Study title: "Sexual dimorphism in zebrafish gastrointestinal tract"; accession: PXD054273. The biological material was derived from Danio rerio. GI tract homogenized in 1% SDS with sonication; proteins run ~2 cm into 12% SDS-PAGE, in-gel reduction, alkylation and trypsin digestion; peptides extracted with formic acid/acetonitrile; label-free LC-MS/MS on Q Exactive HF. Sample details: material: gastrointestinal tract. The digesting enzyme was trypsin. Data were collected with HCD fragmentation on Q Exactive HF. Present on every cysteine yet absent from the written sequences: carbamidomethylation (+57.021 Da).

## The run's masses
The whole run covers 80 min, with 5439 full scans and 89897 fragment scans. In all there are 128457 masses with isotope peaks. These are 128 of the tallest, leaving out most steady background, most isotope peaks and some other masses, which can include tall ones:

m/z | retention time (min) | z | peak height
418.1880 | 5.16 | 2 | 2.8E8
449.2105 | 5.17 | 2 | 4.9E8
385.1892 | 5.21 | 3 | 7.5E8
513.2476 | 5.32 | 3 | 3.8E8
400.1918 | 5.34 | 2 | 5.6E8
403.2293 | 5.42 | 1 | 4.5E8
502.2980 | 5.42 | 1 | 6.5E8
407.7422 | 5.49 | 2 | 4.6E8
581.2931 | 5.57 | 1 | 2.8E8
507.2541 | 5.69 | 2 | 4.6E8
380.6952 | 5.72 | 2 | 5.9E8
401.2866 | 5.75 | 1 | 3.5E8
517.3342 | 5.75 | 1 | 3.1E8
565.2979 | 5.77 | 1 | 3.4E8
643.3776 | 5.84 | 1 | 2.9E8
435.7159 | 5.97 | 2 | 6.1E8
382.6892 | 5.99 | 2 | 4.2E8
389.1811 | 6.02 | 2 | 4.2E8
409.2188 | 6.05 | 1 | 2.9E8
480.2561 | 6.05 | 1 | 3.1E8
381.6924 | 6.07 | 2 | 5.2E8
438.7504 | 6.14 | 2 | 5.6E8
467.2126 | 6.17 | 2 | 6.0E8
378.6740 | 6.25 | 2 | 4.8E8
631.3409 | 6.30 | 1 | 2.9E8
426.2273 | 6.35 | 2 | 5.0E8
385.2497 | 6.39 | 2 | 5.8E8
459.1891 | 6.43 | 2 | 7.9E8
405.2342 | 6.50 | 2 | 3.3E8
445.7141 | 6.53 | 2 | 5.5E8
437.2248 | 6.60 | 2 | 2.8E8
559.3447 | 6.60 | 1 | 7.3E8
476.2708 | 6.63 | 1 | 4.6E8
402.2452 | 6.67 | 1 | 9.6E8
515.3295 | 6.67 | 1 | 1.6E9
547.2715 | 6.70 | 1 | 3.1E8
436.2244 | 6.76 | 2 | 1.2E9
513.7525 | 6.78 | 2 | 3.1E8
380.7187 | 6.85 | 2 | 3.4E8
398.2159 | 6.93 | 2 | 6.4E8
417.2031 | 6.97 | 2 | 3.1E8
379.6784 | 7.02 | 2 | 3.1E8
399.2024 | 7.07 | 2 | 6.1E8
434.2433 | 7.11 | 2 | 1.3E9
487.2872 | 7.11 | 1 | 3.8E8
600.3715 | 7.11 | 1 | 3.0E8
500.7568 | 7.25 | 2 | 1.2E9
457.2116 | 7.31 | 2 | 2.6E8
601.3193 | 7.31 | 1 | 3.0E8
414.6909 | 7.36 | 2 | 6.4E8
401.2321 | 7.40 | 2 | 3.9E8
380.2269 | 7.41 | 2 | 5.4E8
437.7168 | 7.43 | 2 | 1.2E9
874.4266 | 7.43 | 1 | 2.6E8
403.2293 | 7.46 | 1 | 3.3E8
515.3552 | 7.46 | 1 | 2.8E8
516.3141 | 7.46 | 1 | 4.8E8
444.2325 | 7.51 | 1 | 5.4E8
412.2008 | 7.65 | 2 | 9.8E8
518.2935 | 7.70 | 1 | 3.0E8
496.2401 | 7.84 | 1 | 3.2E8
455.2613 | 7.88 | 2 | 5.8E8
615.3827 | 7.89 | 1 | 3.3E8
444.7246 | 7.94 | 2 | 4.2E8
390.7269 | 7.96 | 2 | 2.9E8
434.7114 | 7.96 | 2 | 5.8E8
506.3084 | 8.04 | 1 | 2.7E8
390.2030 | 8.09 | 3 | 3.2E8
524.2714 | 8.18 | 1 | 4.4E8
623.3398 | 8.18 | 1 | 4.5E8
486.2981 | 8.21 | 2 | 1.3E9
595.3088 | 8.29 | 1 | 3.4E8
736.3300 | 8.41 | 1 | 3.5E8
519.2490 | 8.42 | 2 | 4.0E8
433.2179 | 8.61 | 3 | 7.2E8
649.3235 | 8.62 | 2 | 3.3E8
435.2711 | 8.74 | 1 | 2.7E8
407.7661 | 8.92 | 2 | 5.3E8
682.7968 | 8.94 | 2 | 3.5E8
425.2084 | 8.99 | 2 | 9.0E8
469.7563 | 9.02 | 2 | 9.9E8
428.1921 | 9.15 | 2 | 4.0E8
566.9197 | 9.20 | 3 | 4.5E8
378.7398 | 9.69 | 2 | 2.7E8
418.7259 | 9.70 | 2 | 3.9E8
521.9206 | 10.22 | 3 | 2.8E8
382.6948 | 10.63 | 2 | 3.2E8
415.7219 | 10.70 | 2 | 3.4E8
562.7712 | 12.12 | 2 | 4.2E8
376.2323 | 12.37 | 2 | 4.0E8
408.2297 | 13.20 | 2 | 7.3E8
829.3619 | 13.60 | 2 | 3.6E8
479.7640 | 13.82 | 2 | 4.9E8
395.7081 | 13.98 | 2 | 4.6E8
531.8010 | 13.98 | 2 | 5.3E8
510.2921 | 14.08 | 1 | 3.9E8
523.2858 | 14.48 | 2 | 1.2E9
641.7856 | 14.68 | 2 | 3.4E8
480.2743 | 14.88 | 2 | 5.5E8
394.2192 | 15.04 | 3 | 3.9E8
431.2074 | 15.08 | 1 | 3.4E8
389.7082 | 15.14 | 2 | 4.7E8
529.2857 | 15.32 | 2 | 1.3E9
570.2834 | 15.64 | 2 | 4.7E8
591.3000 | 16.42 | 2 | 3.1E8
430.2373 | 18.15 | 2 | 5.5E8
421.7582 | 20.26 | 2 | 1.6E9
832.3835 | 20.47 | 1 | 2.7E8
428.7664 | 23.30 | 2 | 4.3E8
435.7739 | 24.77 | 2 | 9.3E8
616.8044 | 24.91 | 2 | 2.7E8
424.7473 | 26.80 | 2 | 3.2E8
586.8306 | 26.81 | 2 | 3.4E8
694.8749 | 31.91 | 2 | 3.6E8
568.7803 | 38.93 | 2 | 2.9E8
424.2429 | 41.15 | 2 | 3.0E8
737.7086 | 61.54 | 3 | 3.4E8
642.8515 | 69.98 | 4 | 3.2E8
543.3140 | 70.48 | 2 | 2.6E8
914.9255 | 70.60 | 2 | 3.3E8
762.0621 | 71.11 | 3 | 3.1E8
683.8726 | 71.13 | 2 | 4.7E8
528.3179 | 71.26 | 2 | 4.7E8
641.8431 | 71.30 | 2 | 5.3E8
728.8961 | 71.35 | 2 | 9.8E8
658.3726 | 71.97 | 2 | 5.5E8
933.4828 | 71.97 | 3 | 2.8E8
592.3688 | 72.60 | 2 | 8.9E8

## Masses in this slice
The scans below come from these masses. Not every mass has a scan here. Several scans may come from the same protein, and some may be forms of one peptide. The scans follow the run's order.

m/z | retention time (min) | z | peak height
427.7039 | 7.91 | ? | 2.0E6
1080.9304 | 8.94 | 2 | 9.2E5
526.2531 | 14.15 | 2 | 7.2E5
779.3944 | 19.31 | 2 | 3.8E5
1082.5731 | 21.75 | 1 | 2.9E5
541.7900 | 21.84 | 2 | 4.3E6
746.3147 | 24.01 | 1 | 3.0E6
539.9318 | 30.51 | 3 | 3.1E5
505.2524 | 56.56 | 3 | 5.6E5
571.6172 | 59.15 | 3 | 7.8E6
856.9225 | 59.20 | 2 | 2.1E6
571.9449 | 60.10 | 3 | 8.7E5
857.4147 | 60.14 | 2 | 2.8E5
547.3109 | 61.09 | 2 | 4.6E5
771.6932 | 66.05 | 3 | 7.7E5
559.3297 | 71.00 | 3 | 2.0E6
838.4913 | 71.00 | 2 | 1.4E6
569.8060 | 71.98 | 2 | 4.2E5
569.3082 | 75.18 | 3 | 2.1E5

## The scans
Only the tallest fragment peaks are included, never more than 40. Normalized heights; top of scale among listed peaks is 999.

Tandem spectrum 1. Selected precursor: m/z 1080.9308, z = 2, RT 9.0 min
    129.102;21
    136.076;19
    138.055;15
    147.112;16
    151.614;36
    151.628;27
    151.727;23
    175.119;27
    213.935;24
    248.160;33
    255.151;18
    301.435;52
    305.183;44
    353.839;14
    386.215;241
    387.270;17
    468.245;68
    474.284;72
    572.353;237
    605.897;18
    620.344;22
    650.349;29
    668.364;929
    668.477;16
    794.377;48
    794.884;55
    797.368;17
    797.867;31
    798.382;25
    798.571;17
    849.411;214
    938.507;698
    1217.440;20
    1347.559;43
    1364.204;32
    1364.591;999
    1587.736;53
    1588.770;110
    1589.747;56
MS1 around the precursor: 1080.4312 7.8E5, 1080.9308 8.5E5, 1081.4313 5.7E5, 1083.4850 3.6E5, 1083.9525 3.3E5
Fragment matches: -
Likeliest peptide: none found

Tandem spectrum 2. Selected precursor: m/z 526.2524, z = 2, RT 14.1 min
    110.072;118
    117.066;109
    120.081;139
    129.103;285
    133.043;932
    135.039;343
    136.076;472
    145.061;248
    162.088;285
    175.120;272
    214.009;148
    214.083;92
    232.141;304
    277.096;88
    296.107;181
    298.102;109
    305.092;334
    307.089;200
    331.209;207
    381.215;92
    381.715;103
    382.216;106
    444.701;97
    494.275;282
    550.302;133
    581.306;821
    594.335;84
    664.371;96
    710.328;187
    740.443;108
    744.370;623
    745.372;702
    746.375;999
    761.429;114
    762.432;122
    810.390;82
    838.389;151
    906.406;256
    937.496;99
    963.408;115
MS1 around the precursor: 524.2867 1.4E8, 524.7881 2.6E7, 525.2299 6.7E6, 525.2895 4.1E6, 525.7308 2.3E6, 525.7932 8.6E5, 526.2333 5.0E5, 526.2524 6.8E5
Fragment matches: {"immonium F": 120.081, "immonium C(cam)": 133.043, "y1": 175.120, "y4": 550.302, "y5": 710.328, "y6": 838.389}
Likeliest peptide: VNQCFVER
Reliability: 90%
Protein: ADAM metallopeptidase domain 17a (adam17a, A0A2R8Q3V6)

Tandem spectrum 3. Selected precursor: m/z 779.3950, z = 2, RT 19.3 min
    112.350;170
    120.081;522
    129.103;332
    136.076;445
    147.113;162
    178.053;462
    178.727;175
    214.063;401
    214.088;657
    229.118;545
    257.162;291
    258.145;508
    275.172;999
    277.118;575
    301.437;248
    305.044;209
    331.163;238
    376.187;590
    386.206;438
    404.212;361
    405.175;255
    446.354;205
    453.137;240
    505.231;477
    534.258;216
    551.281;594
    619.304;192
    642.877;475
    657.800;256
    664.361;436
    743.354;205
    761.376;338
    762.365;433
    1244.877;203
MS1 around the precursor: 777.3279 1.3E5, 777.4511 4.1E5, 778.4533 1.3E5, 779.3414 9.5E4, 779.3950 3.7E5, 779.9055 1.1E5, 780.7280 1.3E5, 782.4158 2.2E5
Fragment matches: -
Likeliest peptide: none found

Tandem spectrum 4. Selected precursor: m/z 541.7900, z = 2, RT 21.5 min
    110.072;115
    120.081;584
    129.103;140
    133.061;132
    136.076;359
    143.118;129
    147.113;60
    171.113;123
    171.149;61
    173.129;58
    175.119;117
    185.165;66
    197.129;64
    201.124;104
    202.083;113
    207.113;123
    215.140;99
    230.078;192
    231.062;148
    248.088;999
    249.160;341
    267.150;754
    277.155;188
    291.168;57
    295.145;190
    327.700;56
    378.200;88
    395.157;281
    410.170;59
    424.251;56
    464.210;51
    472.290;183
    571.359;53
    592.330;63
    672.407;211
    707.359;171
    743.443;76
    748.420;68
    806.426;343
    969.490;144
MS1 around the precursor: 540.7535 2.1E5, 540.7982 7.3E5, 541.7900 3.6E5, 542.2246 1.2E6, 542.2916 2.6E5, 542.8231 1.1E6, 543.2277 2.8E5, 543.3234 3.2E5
Fragment matches: {"y1-H2O": 129.103, "immonium Y": 136.076, "y1": 147.113, "a2": 249.160, "b2": 277.155, "y3": 291.168, "y4": 378.200, "y6": 592.330, "y7": 707.359, "y8": 806.426, "y9": 969.490}
Likeliest peptide: IYVDTISSGK
Reliability: 99%
Protein: Guanylate-binding protein 1 isoform X1 (gbp1, A0AC58GPQ2)

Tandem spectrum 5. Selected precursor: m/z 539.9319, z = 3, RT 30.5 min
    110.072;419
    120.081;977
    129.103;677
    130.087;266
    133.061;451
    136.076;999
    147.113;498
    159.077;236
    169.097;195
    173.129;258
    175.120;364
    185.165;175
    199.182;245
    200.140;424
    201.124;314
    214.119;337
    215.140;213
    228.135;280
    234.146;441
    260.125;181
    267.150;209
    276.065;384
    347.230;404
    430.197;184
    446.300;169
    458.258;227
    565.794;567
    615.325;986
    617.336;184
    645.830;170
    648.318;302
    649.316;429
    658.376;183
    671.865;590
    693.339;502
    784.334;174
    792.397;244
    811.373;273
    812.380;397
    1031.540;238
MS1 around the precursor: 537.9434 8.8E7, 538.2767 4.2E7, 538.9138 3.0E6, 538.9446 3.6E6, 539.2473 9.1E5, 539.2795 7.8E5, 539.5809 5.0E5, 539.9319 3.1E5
Fragment matches: {"y1": 175.120, "b2": 276.065, "y9++": 565.794, "y10++": 615.325, "b11-NH3++": 649.316, "y11++": 671.865}
Likeliest peptide: DCIVQLCTARPER
Reliability: 85%
Alternatives: something unlisted (15%)
Protein: cAMP-dependent protein kinase type I-alpha regulatory subunit (prkar1aa, Q5I0F6)

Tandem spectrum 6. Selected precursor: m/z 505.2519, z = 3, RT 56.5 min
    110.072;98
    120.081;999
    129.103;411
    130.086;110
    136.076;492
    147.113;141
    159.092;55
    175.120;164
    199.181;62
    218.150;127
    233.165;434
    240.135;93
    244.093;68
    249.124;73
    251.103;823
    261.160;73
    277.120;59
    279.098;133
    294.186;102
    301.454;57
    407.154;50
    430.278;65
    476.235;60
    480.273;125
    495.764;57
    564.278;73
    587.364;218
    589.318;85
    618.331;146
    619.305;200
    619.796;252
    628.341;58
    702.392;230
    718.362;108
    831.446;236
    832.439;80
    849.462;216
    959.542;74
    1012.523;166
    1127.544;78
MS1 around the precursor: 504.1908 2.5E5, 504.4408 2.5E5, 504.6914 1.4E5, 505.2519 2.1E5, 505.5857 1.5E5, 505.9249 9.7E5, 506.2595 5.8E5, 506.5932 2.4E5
Fragment matches: {"immonium F": 120.081, "y1-H2O": 129.103, "y1-NH3": 130.086, "immonium Y": 136.076, "y1": 147.113, "y2": 218.150, "int(FE-CO)": 249.124, "a2": 251.103, "int(FE)": 277.120, "b2": 279.098, "y4": 476.235, "y8++": 480.273, "y5": 589.318, "y10++": 618.331, "y6": 718.362, "y7": 831.446, "y8": 959.542}
Likeliest peptide: DYFEKLELEEAK
Reliability: 99%
Protein: cAMP-dependent protein kinase type I-alpha regulatory subunit (prkar1aa, Q5I0F6)

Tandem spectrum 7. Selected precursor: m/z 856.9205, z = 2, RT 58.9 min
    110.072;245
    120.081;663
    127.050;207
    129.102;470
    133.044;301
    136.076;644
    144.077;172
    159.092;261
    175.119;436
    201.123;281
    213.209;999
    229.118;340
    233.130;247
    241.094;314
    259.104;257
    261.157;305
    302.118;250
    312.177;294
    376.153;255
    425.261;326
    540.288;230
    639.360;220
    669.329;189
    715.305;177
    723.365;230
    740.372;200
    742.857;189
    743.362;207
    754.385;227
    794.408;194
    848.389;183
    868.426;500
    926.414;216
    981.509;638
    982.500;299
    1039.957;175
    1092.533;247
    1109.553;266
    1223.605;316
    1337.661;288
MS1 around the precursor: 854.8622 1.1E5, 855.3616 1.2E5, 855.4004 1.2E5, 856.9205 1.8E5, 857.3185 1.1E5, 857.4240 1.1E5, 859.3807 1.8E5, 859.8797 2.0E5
Fragment matches: {"immonium H": 110.072, "immonium F": 120.081, "y1": 175.119, "a2": 201.123, "b2": 229.118, "int(LF)": 261.157, "y2": 312.177, "y3": 425.261, "y4": 540.288, "y5": 639.360, "y11++": 669.329, "b6-NH3": 715.305, "y12++": 742.857, "y12++ isotope": 743.362, "y6": 754.385, "y7": 868.426, "y8": 981.509, "y9-NH3": 1092.533, "y10": 1223.605, "y11": 1337.661}
Likeliest peptide: DLFNNQLNDVDLHR
Reliability: 99%
Protein: Dipeptidase (dpep1, F1QFU9)

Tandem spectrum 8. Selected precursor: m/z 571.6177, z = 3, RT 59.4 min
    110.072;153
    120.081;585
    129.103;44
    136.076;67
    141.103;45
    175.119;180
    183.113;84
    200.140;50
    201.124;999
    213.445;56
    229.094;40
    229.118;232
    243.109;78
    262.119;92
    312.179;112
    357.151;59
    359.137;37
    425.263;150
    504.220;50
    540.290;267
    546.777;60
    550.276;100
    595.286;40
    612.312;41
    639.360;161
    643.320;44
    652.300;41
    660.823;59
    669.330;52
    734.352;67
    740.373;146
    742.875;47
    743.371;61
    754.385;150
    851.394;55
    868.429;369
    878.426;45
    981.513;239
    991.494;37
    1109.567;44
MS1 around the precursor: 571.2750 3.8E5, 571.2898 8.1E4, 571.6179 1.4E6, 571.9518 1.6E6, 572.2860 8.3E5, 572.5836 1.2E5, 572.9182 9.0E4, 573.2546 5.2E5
The same neutral mass as scan 7, at another charge. Recurring here: that scan's y3, y4, y5, y6, y7, y8, y11++ and y12++.
Fragment matches: {"immonium H": 110.072, "immonium F": 120.081, "y1": 175.119, "a2": 201.124, "int(NN)": 229.094, "b2": 229.118, "int(NQ)": 243.109, "int(FN)": 262.119, "y2": 312.179, "int(NNQ)": 357.151, "y3": 425.263, "int(FNNQ)": 504.220, "y4": 540.290, "y9-NH3++": 546.777, "y10++": 612.312, "y5": 639.360, "y11-NH3++": 660.823, "y11++": 669.330, "y12-NH3++": 734.352, "y12++": 742.875, "y12++ isotope": 743.371, "y6": 754.385, "y7": 868.429, "y8": 981.513, "y9": 1109.567}
Likeliest peptide: DLFNNQLNDVDLHR
Reliability: 99%
Protein: Dipeptidase (dpep1, F1QFU9)

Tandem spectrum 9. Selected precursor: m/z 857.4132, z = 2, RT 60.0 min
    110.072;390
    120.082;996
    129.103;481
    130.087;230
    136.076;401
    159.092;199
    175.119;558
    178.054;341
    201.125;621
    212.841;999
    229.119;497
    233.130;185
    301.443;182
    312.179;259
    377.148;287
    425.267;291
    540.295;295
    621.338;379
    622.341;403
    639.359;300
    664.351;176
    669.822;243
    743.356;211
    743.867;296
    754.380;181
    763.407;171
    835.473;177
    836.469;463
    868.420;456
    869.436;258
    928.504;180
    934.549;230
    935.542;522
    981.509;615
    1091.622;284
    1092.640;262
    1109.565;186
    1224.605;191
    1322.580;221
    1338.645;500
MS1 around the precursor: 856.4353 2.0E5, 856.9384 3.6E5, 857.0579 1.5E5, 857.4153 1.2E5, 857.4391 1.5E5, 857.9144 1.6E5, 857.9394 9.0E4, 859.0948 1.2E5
Compared with scan 8, the neutral mass is about 0.98 Da heavier. The peaks in common include scan 8's y2, y3, y4, y5, y6, y7, y8 and y9. Shifted by that mass, divided by the ion's charge: scan 8's y11++ to 669.822, y12++ to 743.356.
Fragment matches: {"immonium H": 110.072, "immonium F": 120.082, "y1": 175.119, "a2": 201.125, "b2": 229.119, "y2": 312.179, "int(FNN[Deamidated])": 377.148, "y3": 425.267, "y4": 540.295, "y5-H2O": 621.338, "y5-NH3": 622.341, "y5": 639.359, "y11++": 669.822, "y12++": 743.356, "y6": 754.380, "y7": 868.420, "y8": 981.509, "y9": 1109.565, "y10": 1224.605, "y11": 1338.645}
Likeliest peptide: DLFNN[Deamidated]QLNDVDLHR
Reliability: 90%
Protein: Dipeptidase (dpep1, F1QFU9)

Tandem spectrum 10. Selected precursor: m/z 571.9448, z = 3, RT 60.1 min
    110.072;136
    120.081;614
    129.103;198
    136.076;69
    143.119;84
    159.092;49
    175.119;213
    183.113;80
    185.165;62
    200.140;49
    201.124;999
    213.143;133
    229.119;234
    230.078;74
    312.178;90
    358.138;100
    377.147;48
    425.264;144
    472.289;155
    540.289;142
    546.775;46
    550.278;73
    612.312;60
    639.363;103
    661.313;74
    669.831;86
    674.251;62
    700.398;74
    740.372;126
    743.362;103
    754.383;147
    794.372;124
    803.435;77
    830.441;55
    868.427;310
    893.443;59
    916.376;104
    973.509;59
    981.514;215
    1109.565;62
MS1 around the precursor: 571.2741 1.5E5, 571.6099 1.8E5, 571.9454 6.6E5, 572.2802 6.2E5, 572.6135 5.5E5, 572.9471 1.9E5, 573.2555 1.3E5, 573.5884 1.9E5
The same neutral mass as scan 9, at another charge and at about the same time. A modification may sit on another residue here, which would move the fragments between the two sites. Recurring here: scan 9's y4, y5, y6, y7, y8, y9, y11++ and y12++.
Fragment matches: {"immonium H": 110.072, "immonium F": 120.081, "y1": 175.119, "a2": 201.124, "b2": 229.119, "int(N[Deamidated]N)": 230.078, "y2": 312.178, "int(N[Deamidated]NQ)": 358.138, "int(FN[Deamidated]N)": 377.147, "y3": 425.264, "y4": 540.289, "y9-NH3++": 546.775, "y10++": 612.312, "y5": 639.363, "y11-NH3++": 661.313, "y11++": 669.831, "y12++": 743.362, "y6": 754.383, "y7": 868.427, "y8": 981.514, "y9": 1109.565}
Likeliest peptide: DLFN[Deamidated]NQLNDVDLHR
Reliability: 85%
Alternatives: something unlisted (15%)
Protein: Dipeptidase (dpep1, F1QFU9)

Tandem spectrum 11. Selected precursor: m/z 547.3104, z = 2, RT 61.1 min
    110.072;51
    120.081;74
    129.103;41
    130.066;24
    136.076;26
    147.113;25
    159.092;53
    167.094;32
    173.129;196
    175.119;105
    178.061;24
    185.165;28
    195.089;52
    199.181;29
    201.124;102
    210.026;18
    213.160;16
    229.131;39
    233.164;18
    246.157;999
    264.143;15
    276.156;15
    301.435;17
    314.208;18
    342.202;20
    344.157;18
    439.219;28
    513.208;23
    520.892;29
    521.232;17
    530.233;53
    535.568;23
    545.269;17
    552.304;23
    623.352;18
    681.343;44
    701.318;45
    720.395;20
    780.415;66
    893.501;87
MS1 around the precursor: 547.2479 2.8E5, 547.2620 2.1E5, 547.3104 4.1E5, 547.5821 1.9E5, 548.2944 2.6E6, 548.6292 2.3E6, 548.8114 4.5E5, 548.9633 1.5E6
Fragment matches: {"y1-H2O": 129.103, "immonium Y": 136.076, "y1": 147.113, "a2": 173.129, "b2": 201.124, "y2": 276.156, "b3": 314.208, "int(LVE)": 342.202, "y3": 439.219, "y4": 552.304, "y5": 681.343, "y6": 780.415, "y7": 893.501}
Likeliest peptide: SLLVELYEK
Reliability: 99%
Protein: Phosphorylase b kinase regulatory subunit alpha, skeletal muscle isoform isoform X1 (phka1a, A0AC58G131)

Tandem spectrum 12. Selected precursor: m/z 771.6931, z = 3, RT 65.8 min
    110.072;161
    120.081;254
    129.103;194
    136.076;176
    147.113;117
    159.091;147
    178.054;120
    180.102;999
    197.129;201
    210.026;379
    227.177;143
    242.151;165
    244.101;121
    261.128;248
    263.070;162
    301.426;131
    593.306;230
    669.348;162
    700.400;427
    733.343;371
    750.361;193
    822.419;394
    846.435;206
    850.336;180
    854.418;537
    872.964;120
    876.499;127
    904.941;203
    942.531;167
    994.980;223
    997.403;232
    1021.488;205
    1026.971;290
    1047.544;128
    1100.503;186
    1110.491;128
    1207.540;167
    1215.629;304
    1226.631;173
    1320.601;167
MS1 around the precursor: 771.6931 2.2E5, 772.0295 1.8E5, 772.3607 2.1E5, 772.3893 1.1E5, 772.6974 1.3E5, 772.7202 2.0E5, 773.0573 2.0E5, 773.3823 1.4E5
Fragment matches: {"immonium H": 110.072, "immonium W": 159.091, "b2-CH4SO": 197.129, "b2": 261.128, "y5-CH4SO": 669.348, "y5": 733.343, "prec-CH4SO+++": 750.361, "y14-CH4SO++": 822.419, "y6": 846.435, "y14++": 854.418, "y15++": 904.941, "y17-CH4SO++": 994.980, "y17++": 1026.971, "y18++": 1100.503, "y11-CH4SO": 1320.601}
Likeliest peptide: LM[Oxidation]DETPLIDGHNDLPWQM[Oxidation]R
Reliability: 90%
Protein: Dipeptidase (dpep1, F1QFU9)

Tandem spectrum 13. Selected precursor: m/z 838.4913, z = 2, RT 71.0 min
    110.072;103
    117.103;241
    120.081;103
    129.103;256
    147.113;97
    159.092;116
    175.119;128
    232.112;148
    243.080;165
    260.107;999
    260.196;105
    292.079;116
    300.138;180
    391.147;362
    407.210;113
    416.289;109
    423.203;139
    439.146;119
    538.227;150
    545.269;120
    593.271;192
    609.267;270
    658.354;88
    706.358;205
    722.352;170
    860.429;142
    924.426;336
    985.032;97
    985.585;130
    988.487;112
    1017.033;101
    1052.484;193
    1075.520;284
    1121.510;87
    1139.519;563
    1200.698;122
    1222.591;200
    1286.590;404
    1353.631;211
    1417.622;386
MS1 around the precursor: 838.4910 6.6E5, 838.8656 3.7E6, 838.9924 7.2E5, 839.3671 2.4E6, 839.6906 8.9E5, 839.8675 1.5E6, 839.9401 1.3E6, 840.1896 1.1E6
Fragment matches: {"immonium F": 120.081, "y1-H2O": 129.103, "y1": 147.113, "y2": 260.196, "y4": 416.289, "y12": 1200.698}
Likeliest peptide: KFSISQATAQVVGVLK
Reliability: 90%
Protein: F-actin-capping protein subunit alpha (capza1a, Q7ZUR4)

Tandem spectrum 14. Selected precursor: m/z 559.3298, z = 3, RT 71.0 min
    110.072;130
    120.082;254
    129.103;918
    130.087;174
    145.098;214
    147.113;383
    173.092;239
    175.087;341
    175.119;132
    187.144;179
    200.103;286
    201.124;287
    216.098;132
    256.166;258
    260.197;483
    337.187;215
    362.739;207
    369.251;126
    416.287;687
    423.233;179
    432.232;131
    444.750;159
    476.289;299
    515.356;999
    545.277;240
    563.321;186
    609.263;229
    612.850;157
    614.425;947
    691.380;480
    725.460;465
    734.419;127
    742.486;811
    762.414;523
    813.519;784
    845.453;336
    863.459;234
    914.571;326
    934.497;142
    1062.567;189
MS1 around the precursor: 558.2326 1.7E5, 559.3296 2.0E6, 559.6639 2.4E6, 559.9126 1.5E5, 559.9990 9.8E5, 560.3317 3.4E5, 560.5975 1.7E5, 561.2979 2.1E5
Same neutral mass as scan 13, at another charge and at about the same time. Shared peaks include scan 13's y1, y2 and y4.
Fragment matches: {"immonium F": 120.082, "y1-H2O": 129.103, "y1-NH3": 130.087, "int(AT-CO)": 145.098, "y1": 147.113, "int(AT)": 173.092, "int(QA)": 200.103, "int(SI)": 201.124, "int(SQ)": 216.098, "int(VVG)": 256.166, "y2": 260.197, "b6-H2O++": 337.187, "int(VGVL)": 369.251, "y4": 416.287, "b8-H2O++": 423.233, "b8++": 432.232, "b4": 476.289, "y5": 515.356, "b5": 563.321, "y6": 614.425, "b6": 691.380, "y7-NH3": 725.460, "a7": 734.419, "y7": 742.486, "b7": 762.414, "y8": 813.519, "b8-H2O": 845.453, "b8": 863.459, "y9": 914.571, "b9": 934.497, "b10": 1062.567}
Likeliest peptide: KFSISQATAQVVGVLK
Reliability: 99%
Protein: F-actin-capping protein subunit alpha (capza1a, Q7ZUR4)

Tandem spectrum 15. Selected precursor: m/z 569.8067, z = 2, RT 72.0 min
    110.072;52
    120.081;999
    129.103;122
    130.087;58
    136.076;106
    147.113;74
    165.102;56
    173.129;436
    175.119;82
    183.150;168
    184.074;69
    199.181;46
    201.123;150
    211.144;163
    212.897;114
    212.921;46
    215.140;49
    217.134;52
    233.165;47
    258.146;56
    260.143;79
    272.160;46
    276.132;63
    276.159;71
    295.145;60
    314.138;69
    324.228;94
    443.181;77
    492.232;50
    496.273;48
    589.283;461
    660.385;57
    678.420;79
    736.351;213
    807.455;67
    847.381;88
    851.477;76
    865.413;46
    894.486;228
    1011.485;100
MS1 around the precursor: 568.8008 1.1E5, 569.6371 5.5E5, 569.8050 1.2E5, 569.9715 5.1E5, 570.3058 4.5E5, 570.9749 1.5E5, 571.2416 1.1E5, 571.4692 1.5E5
Fragment matches: {"immonium F": 120.081, "y1": 175.119, "a2": 217.134, "y8++": 496.273, "y5": 660.385, "y6": 807.455, "y7": 894.486}
Likeliest peptide: FPSFTWVVR
Reliability: 95%
Protein: Guanylate-binding protein 1 isoform X1 (gbp1, A0AC58GPQ2)

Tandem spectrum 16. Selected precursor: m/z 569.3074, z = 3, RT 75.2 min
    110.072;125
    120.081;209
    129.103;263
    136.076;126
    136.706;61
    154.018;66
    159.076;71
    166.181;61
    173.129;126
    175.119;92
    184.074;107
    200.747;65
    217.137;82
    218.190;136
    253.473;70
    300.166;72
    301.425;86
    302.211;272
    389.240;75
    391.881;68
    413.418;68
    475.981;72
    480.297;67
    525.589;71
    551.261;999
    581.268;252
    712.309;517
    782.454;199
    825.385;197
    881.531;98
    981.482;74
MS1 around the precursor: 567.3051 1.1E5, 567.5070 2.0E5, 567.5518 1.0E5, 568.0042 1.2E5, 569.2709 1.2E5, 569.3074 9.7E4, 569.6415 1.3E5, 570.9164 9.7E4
Fragment matches: {"immonium Y": 136.076, "a2": 173.129, "y1": 175.119, "y4": 581.268, "y5": 712.309, "b7": 782.454, "y6": 825.385, "b8": 881.531, "y8": 981.482}
Likeliest peptide: SIKPWLGVLMENYR
Reliability: 90%
Protein: Probable serine carboxypeptidase CPVL (cpvl, Q7ZU43)

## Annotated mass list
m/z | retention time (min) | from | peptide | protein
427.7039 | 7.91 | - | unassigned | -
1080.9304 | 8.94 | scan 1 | unassigned | -
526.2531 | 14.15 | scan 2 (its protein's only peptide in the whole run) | VNQCFVER | adam17a (rests on one peptide)
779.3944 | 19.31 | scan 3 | unassigned | -
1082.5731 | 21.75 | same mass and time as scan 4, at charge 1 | IYVDTISSGK | gbp1
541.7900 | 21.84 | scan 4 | IYVDTISSGK | gbp1
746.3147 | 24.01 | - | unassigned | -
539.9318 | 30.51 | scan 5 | DCIVQLCTARPER | prkar1aa
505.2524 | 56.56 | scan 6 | DYFEKLELEEAK | prkar1aa
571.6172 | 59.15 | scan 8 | DLFNNQLNDVDLHR | dpep1
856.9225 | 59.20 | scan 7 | DLFNNQLNDVDLHR | dpep1
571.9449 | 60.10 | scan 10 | DLFN[Deamidated]NQLNDVDLHR | dpep1
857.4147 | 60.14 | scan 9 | DLFNN[Deamidated]QLNDVDLHR | dpep1
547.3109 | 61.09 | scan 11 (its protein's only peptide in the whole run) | SLLVELYEK | phka1a (rests on one peptide)
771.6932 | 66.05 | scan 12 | LM[Oxidation]DETPLIDGHNDLPWQM[Oxidation]R | dpep1
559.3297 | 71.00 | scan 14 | KFSISQATAQVVGVLK | capza1a
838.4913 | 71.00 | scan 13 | KFSISQATAQVVGVLK | capza1a
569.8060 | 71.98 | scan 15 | FPSFTWVVR | gbp1
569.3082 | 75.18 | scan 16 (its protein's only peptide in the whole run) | SIKPWLGVLMENYR | cpvl (rests on one peptide)

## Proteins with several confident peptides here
- Scans 4 and 15: 2 peptides of Guanylate-binding protein 1 isoform X1 (gbp1, A0AC58GPQ2). These scans cover residues 175-183 and 299-308 of its 622 residues.
- Scans 5 and 6: 2 peptides of cAMP-dependent protein kinase type I-alpha regulatory subunit (prkar1aa, Q5I0F6). These scans cover residues 32-44 and 51-62 of its 379 residues.
- Scans 7, 8, 9, 10 and 12: 2 peptides of Dipeptidase (dpep1, F1QFU9). These scans cover residues 31-63 of its 414 residues.